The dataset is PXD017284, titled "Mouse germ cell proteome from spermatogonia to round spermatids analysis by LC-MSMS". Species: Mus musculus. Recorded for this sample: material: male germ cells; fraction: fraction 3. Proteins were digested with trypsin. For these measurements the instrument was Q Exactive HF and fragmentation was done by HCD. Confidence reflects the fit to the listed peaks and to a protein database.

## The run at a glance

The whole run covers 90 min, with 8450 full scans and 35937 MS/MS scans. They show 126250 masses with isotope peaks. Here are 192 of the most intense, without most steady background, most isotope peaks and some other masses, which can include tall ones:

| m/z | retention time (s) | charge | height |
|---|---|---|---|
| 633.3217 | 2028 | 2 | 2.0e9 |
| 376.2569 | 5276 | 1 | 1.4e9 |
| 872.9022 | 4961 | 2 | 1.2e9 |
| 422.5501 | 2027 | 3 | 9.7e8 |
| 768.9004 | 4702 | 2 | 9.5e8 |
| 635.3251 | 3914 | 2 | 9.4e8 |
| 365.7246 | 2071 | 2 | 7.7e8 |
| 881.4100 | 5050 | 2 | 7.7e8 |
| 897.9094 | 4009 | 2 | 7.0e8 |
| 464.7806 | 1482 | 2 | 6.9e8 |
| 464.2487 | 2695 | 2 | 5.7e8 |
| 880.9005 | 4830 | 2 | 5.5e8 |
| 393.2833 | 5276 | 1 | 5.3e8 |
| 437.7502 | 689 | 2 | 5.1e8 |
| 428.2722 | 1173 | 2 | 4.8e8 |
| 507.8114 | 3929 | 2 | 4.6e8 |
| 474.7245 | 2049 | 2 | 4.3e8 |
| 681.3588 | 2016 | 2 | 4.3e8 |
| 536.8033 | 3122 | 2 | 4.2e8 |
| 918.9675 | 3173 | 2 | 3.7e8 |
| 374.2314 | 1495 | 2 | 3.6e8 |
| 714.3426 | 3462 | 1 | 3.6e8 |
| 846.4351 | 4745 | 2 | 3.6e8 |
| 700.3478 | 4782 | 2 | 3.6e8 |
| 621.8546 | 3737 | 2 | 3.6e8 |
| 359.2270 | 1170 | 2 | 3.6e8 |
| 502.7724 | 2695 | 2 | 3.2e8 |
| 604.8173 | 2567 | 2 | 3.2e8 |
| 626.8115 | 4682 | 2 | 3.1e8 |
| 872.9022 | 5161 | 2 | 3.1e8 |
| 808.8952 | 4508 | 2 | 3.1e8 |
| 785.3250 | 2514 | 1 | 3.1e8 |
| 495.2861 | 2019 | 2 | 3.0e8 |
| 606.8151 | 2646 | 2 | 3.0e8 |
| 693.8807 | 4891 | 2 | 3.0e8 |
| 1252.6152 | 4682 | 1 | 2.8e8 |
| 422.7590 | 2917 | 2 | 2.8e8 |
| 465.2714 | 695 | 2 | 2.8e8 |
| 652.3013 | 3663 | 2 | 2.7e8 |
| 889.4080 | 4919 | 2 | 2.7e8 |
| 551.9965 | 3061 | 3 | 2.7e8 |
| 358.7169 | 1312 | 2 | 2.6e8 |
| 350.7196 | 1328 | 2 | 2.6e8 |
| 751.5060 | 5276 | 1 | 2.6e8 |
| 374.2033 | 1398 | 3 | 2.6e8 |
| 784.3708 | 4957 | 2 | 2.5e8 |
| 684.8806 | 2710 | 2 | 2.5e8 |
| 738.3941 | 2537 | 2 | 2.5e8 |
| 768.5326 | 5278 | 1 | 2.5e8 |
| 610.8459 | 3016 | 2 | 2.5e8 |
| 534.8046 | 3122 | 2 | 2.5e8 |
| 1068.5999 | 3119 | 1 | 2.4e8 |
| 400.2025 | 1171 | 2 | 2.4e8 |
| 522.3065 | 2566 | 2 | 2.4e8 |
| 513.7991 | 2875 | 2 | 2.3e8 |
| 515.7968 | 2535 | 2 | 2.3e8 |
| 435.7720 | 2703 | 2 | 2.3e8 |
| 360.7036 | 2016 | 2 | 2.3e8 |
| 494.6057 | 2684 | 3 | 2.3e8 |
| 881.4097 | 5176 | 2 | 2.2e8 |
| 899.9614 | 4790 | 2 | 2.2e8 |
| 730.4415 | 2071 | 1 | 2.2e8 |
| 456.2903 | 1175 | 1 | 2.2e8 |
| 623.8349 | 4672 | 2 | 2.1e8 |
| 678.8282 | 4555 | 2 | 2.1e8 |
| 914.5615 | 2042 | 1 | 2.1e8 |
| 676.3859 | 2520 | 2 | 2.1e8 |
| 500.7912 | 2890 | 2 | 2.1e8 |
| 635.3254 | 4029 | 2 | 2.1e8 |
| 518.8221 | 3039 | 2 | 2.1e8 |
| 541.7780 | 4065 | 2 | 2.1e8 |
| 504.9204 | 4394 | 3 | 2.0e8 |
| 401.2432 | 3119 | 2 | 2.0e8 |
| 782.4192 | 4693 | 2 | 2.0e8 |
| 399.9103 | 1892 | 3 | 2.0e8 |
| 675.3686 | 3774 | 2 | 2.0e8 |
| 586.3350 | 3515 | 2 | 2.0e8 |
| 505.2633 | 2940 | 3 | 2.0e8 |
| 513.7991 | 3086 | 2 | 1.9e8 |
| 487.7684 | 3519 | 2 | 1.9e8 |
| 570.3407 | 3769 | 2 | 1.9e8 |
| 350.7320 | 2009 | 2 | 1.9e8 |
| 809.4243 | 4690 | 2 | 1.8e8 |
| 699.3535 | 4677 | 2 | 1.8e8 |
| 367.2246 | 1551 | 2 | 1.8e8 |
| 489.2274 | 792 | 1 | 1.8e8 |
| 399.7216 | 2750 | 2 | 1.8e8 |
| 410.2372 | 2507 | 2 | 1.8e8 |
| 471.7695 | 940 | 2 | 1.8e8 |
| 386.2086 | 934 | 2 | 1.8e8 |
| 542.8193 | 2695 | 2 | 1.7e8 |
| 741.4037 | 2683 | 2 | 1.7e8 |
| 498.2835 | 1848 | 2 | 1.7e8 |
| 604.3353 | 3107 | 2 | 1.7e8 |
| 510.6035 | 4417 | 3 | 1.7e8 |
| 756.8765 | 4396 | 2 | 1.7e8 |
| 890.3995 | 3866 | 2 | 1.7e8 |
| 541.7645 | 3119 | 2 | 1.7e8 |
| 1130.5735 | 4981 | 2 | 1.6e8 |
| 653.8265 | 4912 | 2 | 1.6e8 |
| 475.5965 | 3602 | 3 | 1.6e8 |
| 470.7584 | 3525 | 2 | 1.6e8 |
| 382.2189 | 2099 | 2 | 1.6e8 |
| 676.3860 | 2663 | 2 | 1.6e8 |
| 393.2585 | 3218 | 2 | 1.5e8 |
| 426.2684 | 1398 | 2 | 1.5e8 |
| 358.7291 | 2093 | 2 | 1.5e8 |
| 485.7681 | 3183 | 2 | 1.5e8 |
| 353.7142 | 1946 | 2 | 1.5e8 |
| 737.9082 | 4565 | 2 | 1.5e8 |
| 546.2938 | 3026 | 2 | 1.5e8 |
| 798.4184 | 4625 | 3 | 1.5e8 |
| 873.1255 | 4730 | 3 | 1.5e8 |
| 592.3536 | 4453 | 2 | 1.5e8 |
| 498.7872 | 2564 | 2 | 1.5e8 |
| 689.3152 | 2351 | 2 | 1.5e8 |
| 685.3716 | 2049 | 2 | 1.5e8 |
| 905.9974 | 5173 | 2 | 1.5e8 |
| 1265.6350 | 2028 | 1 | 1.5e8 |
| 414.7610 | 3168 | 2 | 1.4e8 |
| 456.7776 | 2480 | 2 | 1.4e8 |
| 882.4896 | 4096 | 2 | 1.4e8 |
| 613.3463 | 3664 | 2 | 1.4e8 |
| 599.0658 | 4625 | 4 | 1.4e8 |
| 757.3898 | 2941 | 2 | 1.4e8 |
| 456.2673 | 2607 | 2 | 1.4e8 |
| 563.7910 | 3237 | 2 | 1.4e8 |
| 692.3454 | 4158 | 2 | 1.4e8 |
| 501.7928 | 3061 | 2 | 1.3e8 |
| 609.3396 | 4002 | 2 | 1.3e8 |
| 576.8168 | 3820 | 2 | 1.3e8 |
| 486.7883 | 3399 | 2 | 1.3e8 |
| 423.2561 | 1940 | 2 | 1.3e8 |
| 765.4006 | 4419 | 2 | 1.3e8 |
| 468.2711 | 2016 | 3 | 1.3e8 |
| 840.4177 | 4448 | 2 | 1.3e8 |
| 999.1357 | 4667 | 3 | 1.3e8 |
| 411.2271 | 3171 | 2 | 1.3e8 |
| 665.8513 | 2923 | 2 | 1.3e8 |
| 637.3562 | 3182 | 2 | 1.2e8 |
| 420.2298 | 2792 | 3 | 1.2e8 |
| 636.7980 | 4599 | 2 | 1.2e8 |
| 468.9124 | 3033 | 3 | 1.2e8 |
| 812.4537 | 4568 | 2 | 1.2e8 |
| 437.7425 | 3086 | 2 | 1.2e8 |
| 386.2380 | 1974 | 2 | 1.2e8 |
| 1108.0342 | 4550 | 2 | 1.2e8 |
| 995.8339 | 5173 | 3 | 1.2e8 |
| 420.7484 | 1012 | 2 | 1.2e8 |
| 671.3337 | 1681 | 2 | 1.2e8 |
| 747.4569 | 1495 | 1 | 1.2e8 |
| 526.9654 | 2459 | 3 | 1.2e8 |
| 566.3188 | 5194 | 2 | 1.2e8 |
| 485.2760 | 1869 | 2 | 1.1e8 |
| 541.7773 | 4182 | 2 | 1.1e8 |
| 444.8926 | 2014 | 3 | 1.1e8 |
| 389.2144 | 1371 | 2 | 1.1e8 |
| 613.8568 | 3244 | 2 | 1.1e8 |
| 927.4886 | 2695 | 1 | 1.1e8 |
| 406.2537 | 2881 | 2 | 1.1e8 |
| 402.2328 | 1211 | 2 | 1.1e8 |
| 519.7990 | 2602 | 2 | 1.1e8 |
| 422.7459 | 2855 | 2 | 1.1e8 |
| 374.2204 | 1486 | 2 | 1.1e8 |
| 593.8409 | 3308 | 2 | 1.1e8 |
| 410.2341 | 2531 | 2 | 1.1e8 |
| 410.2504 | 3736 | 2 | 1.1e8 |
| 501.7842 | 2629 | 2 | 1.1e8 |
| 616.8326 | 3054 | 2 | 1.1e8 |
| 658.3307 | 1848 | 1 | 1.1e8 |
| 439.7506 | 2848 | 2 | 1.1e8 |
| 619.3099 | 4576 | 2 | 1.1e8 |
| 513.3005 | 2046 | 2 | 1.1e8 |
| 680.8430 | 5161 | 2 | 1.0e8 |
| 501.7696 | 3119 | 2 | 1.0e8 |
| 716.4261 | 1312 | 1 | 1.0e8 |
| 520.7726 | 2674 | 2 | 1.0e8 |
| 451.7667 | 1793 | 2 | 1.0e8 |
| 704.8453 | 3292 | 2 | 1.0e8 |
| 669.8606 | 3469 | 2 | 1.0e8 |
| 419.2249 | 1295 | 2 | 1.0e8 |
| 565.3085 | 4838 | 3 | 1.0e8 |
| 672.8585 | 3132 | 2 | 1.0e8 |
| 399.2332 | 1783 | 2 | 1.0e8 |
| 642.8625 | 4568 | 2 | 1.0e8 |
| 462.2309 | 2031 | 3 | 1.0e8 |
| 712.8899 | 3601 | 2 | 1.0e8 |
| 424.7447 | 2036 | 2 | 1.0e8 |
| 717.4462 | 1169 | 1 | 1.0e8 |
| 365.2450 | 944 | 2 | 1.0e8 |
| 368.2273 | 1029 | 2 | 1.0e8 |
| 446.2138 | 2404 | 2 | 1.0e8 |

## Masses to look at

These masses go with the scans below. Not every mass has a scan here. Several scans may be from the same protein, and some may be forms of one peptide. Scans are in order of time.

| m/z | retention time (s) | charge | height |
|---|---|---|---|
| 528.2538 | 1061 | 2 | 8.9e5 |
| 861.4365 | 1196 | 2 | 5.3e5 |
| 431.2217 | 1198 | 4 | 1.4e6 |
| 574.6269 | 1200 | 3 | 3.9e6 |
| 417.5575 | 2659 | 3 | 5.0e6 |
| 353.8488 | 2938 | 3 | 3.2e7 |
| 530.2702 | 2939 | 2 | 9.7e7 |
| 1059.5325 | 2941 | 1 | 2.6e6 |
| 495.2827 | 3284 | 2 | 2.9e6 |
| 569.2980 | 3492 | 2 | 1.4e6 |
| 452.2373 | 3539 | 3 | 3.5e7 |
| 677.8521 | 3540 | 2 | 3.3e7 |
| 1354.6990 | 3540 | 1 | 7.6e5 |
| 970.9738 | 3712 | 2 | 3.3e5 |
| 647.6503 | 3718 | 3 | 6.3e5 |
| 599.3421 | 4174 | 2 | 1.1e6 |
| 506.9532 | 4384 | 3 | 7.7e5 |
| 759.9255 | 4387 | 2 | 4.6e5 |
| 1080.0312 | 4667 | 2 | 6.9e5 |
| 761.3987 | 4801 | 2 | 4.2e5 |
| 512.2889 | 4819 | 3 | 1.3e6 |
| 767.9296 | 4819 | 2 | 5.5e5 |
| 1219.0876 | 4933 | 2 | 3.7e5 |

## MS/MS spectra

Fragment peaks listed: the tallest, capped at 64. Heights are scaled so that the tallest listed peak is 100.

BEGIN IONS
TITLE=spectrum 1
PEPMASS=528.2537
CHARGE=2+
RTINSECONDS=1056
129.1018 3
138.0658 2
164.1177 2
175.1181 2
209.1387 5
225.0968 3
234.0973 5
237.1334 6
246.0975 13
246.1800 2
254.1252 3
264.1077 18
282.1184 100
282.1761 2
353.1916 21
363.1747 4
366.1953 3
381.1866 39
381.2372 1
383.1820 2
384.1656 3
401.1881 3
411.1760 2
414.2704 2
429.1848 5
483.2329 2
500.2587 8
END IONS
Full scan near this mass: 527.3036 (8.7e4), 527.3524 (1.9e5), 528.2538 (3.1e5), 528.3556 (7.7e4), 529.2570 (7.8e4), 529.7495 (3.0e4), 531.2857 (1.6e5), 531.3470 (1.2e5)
Ranking: no confident match

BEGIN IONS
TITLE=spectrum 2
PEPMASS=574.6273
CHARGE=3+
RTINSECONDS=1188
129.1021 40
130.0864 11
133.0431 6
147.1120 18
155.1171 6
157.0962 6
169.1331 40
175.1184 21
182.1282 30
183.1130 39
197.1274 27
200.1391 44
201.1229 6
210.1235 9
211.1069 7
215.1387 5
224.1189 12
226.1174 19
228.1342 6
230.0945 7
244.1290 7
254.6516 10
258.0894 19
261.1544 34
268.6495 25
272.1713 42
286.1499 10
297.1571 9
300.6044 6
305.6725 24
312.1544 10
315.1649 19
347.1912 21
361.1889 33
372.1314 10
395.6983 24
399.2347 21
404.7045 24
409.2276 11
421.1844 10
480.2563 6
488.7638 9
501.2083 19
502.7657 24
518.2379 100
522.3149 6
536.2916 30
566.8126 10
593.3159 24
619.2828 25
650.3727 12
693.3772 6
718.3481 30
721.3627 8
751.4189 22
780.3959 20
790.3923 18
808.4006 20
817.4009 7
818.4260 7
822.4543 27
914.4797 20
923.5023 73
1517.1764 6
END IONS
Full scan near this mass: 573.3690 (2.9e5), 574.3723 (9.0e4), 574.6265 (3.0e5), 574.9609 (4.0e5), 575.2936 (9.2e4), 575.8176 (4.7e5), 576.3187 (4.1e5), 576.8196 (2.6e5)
Ranking:
  RELHGQSPVVTPC[Carbamidomethyl]NK - 99%
Interpreted peaks: 129.1021 y1-18 | 130.0864 y1-17 | 133.0431 imm. C(cam) | 147.1120 y1 | 169.1331 internal-PV-28 | 183.1130 internal-VT-18 | 197.1274 internal-PV | 201.1229 internal-VT | 230.0945 internal-PC[Carbamidomethyl]-28 | 244.1290 y2-17 | 258.0894 internal-PC[Carbamidomethyl] | 261.1544 y2 | 268.6495 b4(2+) | 286.1499 b2 | 297.1571 b5(2+) | 361.1889 b6(2+) | 372.1314 internal-PC[Carbamidomethyl]N | 395.6983 b7-18(2+) | 399.2347 b3 | 404.7045 b7(2+) | 421.1844 y3 | 501.2083 y4-17 | 502.7657 b9(2+) | 518.2379 y4 | 536.2916 b4 | 593.3159 b5 | 619.2828 y5 | 693.3772 a6 | 718.3481 y6 | 721.3627 b6 | 790.3923 b7-18 | 808.4006 b7 | 914.4797 y8

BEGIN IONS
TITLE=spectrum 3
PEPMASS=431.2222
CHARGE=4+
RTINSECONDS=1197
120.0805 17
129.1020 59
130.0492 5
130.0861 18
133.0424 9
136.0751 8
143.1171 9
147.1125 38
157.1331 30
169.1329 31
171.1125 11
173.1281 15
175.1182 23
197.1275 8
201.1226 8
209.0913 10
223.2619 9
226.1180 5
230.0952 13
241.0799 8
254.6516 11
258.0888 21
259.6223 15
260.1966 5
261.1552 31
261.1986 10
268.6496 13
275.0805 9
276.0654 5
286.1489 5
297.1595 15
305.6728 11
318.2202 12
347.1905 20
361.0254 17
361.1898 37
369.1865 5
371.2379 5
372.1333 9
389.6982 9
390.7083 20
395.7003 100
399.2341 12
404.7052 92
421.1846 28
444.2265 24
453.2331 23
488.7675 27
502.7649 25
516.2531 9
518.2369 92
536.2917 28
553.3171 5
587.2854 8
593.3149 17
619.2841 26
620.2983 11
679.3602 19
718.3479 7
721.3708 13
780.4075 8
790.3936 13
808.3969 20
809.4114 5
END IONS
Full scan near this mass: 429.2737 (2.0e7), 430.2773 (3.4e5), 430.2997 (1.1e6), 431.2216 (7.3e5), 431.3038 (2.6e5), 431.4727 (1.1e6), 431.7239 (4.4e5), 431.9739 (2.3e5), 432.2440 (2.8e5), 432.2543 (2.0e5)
Same neutral mass as scan 2, at another charge and at about the same time. The peaks in common include that scan's b7(2+), b9(2+), y1, y2, y3, y4, y5 and y6.
Ranking:
  RELHGQSPVVTPC[Carbamidomethyl]NK - 99%
Interpreted peaks: 129.1020 y1-18 | 130.0861 y1-17 | 133.0424 imm. C(cam) | 147.1125 y1 | 169.1329 internal-PV-28 | 173.1281 internal-VT-28 | 197.1275 internal-PV | 201.1226 internal-VT | 230.0952 internal-PC[Carbamidomethyl]-28 | 258.0888 internal-PC[Carbamidomethyl] | 259.6223 y4(2+) | 261.1552 y2 | 268.6496 b4(2+) | 275.0805 internal-C[Carbamidomethyl]N | 286.1489 b2 | 297.1595 b5(2+) | 361.1898 b6(2+) | 371.2379 a3 | 372.1333 internal-PC[Carbamidomethyl]N | 395.7003 b7-18(2+) | 399.2341 b3 | 404.7052 b7(2+) | 421.1846 y3 | 444.2265 b8-18(2+) | 453.2331 b8(2+) | 502.7649 b9(2+) | 518.2369 y4 | 536.2917 b4 | 593.3149 b5 | 619.2841 y5 | 718.3479 y6 | 721.3708 b6 | 780.4075 a7 | 790.3936 b7-18 | 808.3969 b7

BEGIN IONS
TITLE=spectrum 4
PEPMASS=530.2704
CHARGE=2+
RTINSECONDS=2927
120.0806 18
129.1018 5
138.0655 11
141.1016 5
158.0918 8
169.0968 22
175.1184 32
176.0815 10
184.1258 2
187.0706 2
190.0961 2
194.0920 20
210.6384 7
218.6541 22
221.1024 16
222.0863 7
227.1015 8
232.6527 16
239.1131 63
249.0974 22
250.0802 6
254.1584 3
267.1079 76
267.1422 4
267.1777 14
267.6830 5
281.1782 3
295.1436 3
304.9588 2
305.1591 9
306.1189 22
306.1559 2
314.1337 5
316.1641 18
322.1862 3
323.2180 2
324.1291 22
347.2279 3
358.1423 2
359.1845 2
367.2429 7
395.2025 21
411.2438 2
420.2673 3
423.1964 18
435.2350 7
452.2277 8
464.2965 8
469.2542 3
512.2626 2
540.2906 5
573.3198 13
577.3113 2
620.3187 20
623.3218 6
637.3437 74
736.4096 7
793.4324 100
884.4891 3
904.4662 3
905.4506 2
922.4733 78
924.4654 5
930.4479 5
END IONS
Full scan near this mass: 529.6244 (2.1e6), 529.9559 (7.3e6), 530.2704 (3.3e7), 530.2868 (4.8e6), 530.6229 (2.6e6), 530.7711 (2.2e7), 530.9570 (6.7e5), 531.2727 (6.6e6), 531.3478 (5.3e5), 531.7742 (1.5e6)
Ranking:
  HEGVPAFFR - 99%
Interpreted peaks: 120.0806 imm. F | 141.1016 internal-PA-28 | 158.0918 y1-17 | 169.0968 internal-PA | 175.1184 y1 | 187.0706 internal-EG | 239.1131 a2 | 249.0974 b2-18 | 267.1079 b2 | 295.1436 internal-FF | 305.1591 y2-17 | 306.1189 b3-18 | 316.1641 internal-PAF | 322.1862 y2 | 324.1291 b3 | 395.2025 a4 | 423.1964 b4 | 452.2277 y3-17 | 469.2542 y3 | 540.2906 y4 | 620.3187 y5-17 | 637.3437 y5 | 736.4096 y6 | 793.4324 y7 | 904.4662 y8-18 | 905.4506 y8-17 | 922.4733 y8
Looks chimeric with: LPRPPPPEMPESLK/3 at m/z 529.96, with 347.2279 y3 | 367.2429 b3 | 464.2965 b4 | 573.3198 y5

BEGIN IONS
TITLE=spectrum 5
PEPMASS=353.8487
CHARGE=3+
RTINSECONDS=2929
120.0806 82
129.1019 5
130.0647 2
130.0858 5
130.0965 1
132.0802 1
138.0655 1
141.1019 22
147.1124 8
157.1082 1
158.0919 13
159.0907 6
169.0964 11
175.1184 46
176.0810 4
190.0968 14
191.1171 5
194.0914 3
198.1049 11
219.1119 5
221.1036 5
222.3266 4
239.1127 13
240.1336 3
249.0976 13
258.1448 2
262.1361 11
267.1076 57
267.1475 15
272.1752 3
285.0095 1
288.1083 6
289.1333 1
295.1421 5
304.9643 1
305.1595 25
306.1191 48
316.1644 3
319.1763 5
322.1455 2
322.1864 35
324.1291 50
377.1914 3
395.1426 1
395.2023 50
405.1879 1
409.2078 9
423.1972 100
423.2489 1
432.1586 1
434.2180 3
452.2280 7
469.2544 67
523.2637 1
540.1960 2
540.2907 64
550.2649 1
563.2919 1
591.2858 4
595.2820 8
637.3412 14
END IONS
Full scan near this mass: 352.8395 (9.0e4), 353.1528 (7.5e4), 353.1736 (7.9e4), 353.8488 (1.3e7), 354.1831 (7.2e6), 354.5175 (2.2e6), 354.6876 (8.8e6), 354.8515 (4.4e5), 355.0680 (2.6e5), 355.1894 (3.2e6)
Same neutral mass as scan 4, at another charge and at about the same time. Recurring here: scan 4's b2, b3, b4, y1, y2, y3, y4 and y5.
Ranking:
  HEGVPAFFR - 99%
Interpreted peaks: 120.0806 imm. F | 141.1019 internal-PA-28 | 157.1082 y1-18 | 158.0919 y1-17 | 169.0964 internal-PA | 175.1184 y1 | 191.1171 internal-AF-28 | 219.1119 internal-AF | 239.1127 a2 | 249.0976 b2-18 | 262.1361 y4-17(2+) | 267.1076 b2 | 267.1475 internal-FF-28 | 295.1421 internal-FF | 305.1595 y2-17 | 306.1191 b3-18 | 316.1644 internal-PAF | 319.1763 y5(2+) | 322.1864 y2 | 324.1291 b3 | 395.2023 a4 | 405.1879 b4-18 | 423.1972 b4 | 452.2280 y3-17 | 469.2544 y3 | 523.2637 y4-17 | 540.2907 y4 | 563.2919 a6 | 591.2858 b6 | 637.3412 y5

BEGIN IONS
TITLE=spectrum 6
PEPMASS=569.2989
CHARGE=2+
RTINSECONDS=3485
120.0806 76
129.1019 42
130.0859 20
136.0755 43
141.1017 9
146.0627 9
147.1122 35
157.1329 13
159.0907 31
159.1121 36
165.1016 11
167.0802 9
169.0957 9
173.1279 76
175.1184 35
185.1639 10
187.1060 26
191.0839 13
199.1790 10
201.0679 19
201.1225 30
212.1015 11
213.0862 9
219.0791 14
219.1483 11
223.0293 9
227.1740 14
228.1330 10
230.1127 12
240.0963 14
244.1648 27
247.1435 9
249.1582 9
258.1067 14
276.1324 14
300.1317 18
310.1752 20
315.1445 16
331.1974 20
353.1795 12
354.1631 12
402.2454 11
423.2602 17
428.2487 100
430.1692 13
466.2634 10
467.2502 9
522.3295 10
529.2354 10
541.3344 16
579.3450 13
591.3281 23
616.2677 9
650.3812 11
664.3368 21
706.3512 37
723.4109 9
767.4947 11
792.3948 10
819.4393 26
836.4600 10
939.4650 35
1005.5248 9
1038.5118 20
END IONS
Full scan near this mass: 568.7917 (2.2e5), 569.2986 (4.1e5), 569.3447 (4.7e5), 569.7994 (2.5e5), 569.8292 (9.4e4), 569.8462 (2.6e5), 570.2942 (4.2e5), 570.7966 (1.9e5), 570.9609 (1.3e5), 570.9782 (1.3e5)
Ranking:
  VSDWQVLYK - 99%
Interpreted peaks: 129.1019 y1-18 | 130.0859 y1-17 | 136.0755 imm. Y | 147.1122 y1 | 159.0907 imm. W | 159.1121 a2 | 169.0957 b2-18 | 187.1060 b2 | 310.1752 y2 | 423.2602 y3 | 430.1692 internal-DWQ | 467.2502 y7-18(2+) | 522.3295 y4 | 529.2354 internal-DWQV | 616.2677 b5 | 650.3812 y5 | 819.4393 y6-17 | 836.4600 y6 | 1038.5118 y8
Looks chimeric with: QEILILPPSK/2 at m/z 569.34, with 258.1067 b2 | 331.1974 y3 | 428.2487 y4 | 541.3344 y5 | 767.4947 y7

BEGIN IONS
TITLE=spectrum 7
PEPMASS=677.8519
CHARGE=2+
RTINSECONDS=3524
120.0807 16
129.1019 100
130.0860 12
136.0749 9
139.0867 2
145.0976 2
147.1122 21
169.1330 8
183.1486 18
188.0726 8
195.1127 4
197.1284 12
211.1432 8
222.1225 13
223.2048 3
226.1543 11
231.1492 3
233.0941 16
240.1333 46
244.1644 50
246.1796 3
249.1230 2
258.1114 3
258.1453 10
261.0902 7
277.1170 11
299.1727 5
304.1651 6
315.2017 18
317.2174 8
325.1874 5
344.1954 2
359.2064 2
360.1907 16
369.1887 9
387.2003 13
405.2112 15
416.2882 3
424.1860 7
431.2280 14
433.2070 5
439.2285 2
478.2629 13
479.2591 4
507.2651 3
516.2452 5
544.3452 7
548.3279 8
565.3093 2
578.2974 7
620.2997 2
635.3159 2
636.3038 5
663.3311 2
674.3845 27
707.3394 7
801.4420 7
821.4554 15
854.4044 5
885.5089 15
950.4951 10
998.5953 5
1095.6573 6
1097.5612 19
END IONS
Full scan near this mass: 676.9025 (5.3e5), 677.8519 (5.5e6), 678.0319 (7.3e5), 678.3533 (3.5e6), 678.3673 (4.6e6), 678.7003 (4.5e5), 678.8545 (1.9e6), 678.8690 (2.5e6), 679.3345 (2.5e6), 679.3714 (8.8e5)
Ranking:
  EKFEFPVYAPK - 99%
Interpreted peaks: 120.0807 imm. F | 129.1019 y1-18 | 130.0860 y1-17 | 136.0749 imm. Y | 147.1122 y1 | 169.1330 internal-PV-28 | 197.1284 internal-PV | 226.1543 y2-18 | 240.1333 b2-18 | 244.1644 y2 | 249.1230 internal-FE-28 | 258.1453 b2 | 277.1170 internal-FE | 315.2017 y3 | 344.1954 internal-FPV | 360.1907 internal-PVY | 387.2003 b3-18 | 405.2112 b3 | 424.1860 internal-FEF | 431.2280 internal-PVYA | 439.2285 b7(2+) | 478.2629 y4 | 516.2452 b4-18 | 674.3845 y6 | 821.4554 y7 | 950.4951 y8 | 1097.5612 y9

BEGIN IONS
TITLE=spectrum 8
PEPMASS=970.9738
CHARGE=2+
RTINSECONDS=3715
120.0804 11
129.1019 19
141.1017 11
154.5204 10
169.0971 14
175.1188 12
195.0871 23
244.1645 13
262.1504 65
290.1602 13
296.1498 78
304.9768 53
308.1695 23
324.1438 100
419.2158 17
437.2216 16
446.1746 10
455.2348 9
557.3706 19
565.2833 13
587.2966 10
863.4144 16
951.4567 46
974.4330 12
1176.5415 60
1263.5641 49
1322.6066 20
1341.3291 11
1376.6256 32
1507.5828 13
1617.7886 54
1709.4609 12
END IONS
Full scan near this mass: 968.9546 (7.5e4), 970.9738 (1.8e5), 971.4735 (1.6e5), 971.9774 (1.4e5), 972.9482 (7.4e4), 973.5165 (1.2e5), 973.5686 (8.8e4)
Ranking:
  HWLQLSPTDASNLTDSR - 99%
Interpreted peaks: 175.1188 y1 | 262.1504 y2 | 296.1498 a2 | 324.1438 b2 | 419.2158 b3-18 | 437.2216 b3 | 565.2833 b4 | 863.4144 y8 | 1176.5415 y11 | 1263.5641 y12 | 1617.7886 y15

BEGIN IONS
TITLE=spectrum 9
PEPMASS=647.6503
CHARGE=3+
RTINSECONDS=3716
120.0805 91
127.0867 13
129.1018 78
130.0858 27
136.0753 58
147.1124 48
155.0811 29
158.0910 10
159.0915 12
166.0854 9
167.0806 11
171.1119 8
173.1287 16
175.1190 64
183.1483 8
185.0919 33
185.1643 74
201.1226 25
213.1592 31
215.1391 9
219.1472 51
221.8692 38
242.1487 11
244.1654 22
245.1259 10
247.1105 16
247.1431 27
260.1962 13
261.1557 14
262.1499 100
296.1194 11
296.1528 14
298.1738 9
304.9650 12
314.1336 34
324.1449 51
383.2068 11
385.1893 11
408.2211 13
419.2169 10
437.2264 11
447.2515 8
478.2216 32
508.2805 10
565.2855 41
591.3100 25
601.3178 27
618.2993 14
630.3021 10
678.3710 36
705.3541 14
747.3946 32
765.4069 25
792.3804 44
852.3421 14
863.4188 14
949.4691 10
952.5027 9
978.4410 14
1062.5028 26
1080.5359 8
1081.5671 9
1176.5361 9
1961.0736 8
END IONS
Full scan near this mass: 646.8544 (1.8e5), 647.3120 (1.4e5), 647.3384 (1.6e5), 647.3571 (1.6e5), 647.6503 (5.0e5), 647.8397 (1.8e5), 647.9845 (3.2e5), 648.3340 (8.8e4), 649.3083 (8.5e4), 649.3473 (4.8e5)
Same neutral mass as scan 8, in a different charge state and at about the same time. Recurring here: scan 8's b2, b3, b4, y1, y2, y8 and y11.
Ranking:
  HWLQLSPTDASNLTDSR - 99%
Interpreted peaks: 158.0910 y1-17 | 159.0915 imm. W | 175.1190 y1 | 245.1259 y2-17 | 262.1499 y2 | 296.1528 y5(2+) | 298.1738 internal-LSP | 314.1336 internal-PTD | 324.1449 b2 | 383.2068 b6(2+) | 419.2169 b3-18 | 437.2264 b3 | 478.2216 y4 | 565.2855 b4 | 591.3100 y5 | 678.3710 b5 | 705.3541 y6 | 747.3946 b6-18 | 765.4069 b6 | 792.3804 y7 | 863.4188 y8 | 978.4410 y9 | 1176.5361 y11

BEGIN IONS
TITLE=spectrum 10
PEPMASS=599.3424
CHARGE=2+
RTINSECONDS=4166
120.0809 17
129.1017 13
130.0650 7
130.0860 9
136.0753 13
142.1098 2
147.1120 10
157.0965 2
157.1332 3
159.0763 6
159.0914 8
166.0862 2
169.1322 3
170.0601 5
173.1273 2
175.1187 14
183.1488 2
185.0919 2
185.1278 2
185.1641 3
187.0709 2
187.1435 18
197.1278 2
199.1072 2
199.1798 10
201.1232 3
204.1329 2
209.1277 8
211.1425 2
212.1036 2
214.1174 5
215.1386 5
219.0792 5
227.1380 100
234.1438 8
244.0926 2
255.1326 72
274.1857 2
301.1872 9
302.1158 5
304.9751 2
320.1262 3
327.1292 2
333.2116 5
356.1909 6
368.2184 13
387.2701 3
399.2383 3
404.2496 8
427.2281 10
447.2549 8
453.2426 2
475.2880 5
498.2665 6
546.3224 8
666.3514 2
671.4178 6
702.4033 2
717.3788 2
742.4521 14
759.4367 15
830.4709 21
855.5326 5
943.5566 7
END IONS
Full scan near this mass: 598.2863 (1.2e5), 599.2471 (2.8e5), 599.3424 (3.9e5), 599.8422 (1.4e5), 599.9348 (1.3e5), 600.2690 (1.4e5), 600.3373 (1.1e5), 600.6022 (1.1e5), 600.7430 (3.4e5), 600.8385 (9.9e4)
Ranking:
  [Delta:H(2)C(2)]-DLLAGGVAAAVSK - 85%
  other - 15%
Interpreted peaks: 129.1017 y1-18 | 130.0860 y1-17 | 147.1120 y1 | 157.0965 internal-GV | 157.1332 internal-LA-28 | 185.1278 internal-LA | 214.1174 internal-GGV | 227.1380 a2 | 234.1438 y2 | 255.1326 b2 | 333.2116 y3 | 368.2184 b3 | 404.2496 y4 | 475.2880 y5 | 546.3224 y6 | 702.4033 y8 | 759.4367 y9 | 830.4709 y10 | 943.5566 y11

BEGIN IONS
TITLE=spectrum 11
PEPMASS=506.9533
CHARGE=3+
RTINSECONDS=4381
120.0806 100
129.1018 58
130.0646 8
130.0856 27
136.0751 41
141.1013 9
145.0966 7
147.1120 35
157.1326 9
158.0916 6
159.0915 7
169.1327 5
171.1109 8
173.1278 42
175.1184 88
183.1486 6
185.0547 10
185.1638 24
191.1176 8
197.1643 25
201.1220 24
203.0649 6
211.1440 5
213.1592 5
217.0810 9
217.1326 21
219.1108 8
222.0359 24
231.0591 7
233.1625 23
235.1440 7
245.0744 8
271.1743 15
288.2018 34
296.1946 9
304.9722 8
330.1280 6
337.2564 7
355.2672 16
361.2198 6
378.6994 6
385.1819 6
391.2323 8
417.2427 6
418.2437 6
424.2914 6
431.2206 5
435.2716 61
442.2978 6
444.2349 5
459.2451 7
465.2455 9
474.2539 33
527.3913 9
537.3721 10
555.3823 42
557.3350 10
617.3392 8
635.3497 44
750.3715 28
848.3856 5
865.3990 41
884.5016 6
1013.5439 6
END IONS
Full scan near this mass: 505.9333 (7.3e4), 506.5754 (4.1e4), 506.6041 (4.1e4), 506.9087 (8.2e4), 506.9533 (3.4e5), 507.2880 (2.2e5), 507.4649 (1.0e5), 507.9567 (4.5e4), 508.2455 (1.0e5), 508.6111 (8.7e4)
Ranking:
  KLLSLVDDEAFIR - 99%
Interpreted peaks: 120.0806 imm. F | 158.0916 y1-17 | 169.1327 b3-18(2+) | 173.1278 internal-LS-28 | 175.1184 y1 | 185.1638 internal-LV-28 | 191.1176 internal-AF-28 | 201.1220 internal-LS | 203.0649 internal-DD-28 | 213.1592 internal-LV | 217.0810 internal-DE-28 | 219.1108 internal-AF | 231.0591 internal-DD | 245.0744 internal-DE | 271.1743 y2-17 | 288.2018 y2 | 330.1280 internal-VDD | 337.2564 b3-18 | 355.2672 b3 | 418.2437 y3-17 | 424.2914 b4-18 | 435.2716 y3 | 442.2978 b4 | 527.3913 a5 | 537.3721 b5-18 | 555.3823 b5 | 617.3392 y5-18 | 635.3497 y5 | 750.3715 y6 | 865.3990 y7 | 884.5016 b8 | 1013.5439 b9

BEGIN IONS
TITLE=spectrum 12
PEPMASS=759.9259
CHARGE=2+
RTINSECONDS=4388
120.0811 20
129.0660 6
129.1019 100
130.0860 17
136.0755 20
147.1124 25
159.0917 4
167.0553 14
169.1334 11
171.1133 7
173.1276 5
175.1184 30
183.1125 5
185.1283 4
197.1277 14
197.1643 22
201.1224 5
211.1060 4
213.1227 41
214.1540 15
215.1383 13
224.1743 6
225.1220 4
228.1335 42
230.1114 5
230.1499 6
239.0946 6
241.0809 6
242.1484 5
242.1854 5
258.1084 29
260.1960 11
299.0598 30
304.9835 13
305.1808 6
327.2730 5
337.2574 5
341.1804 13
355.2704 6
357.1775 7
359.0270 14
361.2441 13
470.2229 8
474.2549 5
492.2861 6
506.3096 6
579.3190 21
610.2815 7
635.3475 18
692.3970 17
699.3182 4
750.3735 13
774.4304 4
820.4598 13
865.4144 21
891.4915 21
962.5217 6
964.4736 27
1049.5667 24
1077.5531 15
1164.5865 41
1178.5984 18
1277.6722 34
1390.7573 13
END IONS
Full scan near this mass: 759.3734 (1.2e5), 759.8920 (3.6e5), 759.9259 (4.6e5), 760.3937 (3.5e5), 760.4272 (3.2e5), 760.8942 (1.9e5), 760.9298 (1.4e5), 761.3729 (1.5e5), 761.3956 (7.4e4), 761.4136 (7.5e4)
The same neutral mass as scan 11, at another charge and at about the same time. The peaks in common include scan 11's b3, y1, y5, y6 and y7.
Ranking:
  KLLSLVDDEAFIR - 99%
Interpreted peaks: 120.0811 imm. F | 175.1184 y1 | 224.1743 b2-18 | 242.1854 b2 | 327.2730 a3 | 337.2574 b3-18 | 355.2704 b3 | 506.3096 y4 | 635.3475 y5 | 750.3735 y6 | 865.4144 y7 | 964.4736 y8 | 1077.5531 y9 | 1164.5865 y10 | 1277.6722 y11 | 1390.7573 y12

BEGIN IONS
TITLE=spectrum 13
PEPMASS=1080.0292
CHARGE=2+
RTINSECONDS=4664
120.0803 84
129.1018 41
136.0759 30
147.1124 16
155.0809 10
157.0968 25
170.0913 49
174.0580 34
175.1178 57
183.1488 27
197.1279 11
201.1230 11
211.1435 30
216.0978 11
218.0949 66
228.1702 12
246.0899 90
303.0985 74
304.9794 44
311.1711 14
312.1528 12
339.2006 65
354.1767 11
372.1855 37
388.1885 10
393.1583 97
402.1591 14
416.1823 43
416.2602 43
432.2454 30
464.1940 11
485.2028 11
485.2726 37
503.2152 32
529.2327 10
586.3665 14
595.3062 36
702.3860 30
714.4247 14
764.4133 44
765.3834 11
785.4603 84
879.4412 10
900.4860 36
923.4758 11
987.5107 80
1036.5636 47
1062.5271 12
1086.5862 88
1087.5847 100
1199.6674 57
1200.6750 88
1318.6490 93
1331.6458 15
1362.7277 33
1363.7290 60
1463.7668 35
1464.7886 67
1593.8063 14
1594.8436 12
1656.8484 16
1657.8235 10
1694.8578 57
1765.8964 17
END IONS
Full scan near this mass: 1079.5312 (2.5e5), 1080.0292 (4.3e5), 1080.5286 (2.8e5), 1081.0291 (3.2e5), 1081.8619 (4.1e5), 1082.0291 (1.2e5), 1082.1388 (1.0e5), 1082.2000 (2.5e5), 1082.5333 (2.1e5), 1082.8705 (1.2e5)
Ranking:
  NMFATETYIVSDAQAVQIR picked at isotope +2 - 99%
Interpreted peaks: 120.0803 imm. F | 136.0759 imm. Y | 175.1178 y1 | 218.0949 a2 | 246.0899 b2 | 393.1583 b3 | 402.1591 internal-SDAQ | 416.2602 y3 | 464.1940 b4 | 586.3665 y5 | 714.4247 y6 | 785.4603 y7 | 900.4860 y8 | 987.5107 y9 | 1086.5862 y10 | 1087.5847 y10 isotope | 1199.6674 y11 | 1200.6750 y11 isotope | 1362.7277 y12 | 1363.7290 y12 isotope | 1463.7668 y13

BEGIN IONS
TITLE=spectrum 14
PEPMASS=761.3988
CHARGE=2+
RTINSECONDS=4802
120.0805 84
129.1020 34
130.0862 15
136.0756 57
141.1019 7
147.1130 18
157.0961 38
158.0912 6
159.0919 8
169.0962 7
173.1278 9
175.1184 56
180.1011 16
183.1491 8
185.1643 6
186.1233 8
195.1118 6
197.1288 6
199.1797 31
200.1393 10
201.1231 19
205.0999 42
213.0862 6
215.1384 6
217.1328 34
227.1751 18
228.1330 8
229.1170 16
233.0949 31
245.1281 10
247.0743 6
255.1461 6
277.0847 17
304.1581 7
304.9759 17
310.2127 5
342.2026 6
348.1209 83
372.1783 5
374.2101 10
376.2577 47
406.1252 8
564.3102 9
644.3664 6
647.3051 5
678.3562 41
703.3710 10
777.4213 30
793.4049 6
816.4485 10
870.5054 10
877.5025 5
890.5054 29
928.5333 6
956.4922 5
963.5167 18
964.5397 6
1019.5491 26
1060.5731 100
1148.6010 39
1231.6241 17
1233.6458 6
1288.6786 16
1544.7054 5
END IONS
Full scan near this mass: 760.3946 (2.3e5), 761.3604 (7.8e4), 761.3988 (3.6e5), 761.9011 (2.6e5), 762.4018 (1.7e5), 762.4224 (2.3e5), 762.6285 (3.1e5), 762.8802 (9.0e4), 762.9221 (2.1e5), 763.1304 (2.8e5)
Ranking:
  LLM[Oxidation]EELVNFIER - 99%
Interpreted peaks: 120.0805 imm. F | 158.0912 y1-17 | 175.1184 y1 | 199.1797 a2 | 227.1751 b2 | 304.1581 y2 | 310.2127 b3-64 | 342.2026 internal-ELV | 372.1783 internal-EEL | 374.2101 b3 | 406.1252 internal-M[Oxidation]EE | 564.3102 y4 | 678.3562 y5 | 777.4213 y6 | 890.5054 y7 | 1019.5491 y8 | 1148.6010 y9 | 1231.6241 y10-64
Looks chimeric with: TMDLPFLETNALR/2 at m/z 760.89, with 233.0949 b2 | 348.1209 b3 | 703.3710 y6 | 963.5167 y8 | 1060.5731 y9 | 1288.6786 y11

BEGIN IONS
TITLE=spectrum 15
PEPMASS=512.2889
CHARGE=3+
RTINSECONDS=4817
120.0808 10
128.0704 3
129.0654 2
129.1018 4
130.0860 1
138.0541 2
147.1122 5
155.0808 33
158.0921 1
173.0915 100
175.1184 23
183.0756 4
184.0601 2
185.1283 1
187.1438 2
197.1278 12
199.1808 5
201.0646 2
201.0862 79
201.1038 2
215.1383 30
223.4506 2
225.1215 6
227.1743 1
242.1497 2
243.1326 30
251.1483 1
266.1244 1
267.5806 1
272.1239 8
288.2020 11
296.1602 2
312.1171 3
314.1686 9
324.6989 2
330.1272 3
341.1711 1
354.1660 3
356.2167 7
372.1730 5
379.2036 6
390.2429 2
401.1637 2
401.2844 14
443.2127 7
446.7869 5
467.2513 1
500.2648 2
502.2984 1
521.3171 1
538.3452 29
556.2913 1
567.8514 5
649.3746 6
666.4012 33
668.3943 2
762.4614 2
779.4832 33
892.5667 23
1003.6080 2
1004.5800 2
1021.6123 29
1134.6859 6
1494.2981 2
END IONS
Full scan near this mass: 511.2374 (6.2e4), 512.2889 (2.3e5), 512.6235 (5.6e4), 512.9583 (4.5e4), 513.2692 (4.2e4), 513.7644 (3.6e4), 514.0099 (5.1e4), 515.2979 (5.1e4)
Ranking:
  AEAEIELLQHLLR - 99%
Interpreted peaks: 158.0921 y1-17 | 173.0915 a2 | 175.1184 y1 | 183.0756 b2-18 | 199.1808 internal-LL-28 | 201.0862 b2 | 215.1383 internal-EI-28 | 225.1215 internal-EI-18 | 227.1743 internal-LL | 242.1497 internal-LQ | 243.1326 internal-EI | 251.1483 internal-HL | 266.1244 internal-QH | 272.1239 b3 | 288.2020 y2 | 296.1602 internal-AEI-18 | 312.1171 internal-EAE-18 | 314.1686 internal-AEI | 330.1272 internal-EAE | 354.1660 internal-EIE-18 | 356.2167 internal-IEL | 372.1730 internal-EIE | 390.2429 y6(2+) | 401.1637 b4 | 401.2844 y3 | 443.2127 internal-EAEI | 446.7869 y7(2+) | 502.2984 y8-18(2+) | 521.3171 y4-17 | 538.3452 y4 | 567.8514 y9(2+) | 649.3746 y5-17 | 666.4012 y5 | 762.4614 y6-17 | 779.4832 y6 | 892.5667 y7 | 1003.6080 y8-18 | 1004.5800 y8-17 | 1021.6123 y8 | 1134.6859 y9

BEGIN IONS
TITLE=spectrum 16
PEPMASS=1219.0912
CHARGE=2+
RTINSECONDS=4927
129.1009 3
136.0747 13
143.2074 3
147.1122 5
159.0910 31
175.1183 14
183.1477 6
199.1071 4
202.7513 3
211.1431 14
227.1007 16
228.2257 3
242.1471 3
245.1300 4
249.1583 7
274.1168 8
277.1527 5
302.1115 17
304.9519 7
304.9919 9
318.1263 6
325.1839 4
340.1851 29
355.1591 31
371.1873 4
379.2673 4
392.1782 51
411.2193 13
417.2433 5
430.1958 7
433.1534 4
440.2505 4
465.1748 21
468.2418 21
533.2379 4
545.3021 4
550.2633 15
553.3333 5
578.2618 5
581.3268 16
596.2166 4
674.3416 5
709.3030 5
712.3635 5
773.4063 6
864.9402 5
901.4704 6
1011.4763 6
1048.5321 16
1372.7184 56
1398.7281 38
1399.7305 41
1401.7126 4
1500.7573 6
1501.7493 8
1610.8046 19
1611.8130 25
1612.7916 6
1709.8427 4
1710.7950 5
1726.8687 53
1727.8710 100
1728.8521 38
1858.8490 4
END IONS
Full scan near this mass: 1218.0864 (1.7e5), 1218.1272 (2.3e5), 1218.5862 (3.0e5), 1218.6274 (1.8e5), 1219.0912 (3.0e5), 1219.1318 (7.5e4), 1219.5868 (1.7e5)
Ranking:
  IYDWMPEQPNIFQVEQLER picked at isotope +2 - 99%
Interpreted peaks: 136.0747 imm. Y | 159.0910 imm. W | 175.1183 y1 | 249.1583 a2 | 277.1527 b2 | 325.1839 internal-PNI | 355.1591 internal-PEQ | 392.1782 b3 | 417.2433 y3 | 433.1534 internal-DWM | 465.1748 internal-YDW | 545.3021 y4 | 550.2633 a4 | 578.2618 b4 | 581.3268 y9(2+) | 596.2166 internal-YDWM | 674.3416 y5 | 709.3030 b5 | 773.4063 y6 | 901.4704 y7 | 1048.5321 y8 | 1372.7184 y11 | 1500.7573 y12 | 1501.7493 y12 isotope | 1611.8130 y13-18 | 1612.7916 y13-17 | 1709.8427 y14-17 | 1726.8687 y14 | 1727.8710 y14 isotope

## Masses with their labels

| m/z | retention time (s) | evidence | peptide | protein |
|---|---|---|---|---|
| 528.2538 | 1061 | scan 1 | unknown | - |
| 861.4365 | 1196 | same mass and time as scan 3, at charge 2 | RELHGQSPVVTPC[Carbamidomethyl]NK | Cpsf6 |
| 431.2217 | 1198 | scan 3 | RELHGQSPVVTPC[Carbamidomethyl]NK | Cpsf6 |
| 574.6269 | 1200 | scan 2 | RELHGQSPVVTPC[Carbamidomethyl]NK | Cpsf6 |
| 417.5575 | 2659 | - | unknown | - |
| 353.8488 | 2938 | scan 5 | HEGVPAFFR | Slc25a31 |
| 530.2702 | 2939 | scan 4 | HEGVPAFFR | Slc25a31 |
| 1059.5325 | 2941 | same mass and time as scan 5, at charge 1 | HEGVPAFFR | Slc25a31 |
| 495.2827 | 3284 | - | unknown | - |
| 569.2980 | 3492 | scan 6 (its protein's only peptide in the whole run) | VSDWQVLYK | Msh5 (rests on one peptide) |
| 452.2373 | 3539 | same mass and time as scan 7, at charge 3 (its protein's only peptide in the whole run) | EKFEFPVYAPK | Tm9sf5 (rests on one peptide) |
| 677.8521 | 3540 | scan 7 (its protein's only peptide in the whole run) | EKFEFPVYAPK | Tm9sf5 (rests on one peptide) |
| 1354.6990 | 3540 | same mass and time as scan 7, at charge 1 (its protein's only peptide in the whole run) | EKFEFPVYAPK | Tm9sf5 (rests on one peptide) |
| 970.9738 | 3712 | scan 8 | HWLQLSPTDASNLTDSR | Ralgapa2 |
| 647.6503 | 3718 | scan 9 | HWLQLSPTDASNLTDSR | Ralgapa2 |
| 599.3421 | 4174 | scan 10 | [Delta:H(2)C(2)]-DLLAGGVAAAVSK | Slc25a31 |
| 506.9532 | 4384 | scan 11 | KLLSLVDDEAFIR | Pygb |
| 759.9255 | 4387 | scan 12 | KLLSLVDDEAFIR | Pygb |
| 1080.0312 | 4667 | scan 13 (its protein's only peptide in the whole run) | NMFATETYIVSDAQAVQIR picked at isotope +2 | Cntrl (rests on one peptide) |
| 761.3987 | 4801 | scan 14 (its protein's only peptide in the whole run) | LLM[Oxidation]EELVNFIER | Ints9 (rests on one peptide) |
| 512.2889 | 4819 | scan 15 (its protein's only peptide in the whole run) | AEAEIELLQHLLR | Cntrl (rests on one peptide) |
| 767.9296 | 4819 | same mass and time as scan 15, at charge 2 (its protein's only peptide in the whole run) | AEAEIELLQHLLR | Cntrl (rests on one peptide) |
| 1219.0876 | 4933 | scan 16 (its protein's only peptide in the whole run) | IYDWMPEQPNIFQVEQLER picked at isotope +2 | Gpcpd1 (rests on one peptide) |

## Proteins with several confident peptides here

- Scans 4, 5 and 10: 2 peptides of ADP/ATP translocase 4 (Slc25a31, Q3V132). These scans cover residues 24-36 and 275-283 of its 320 residues.
- Scans 13 and 15: 2 peptides of Centriolin (Cntrl, A2AL36). These scans cover residues 396-414 and 1040-1052 of its 2334 residues.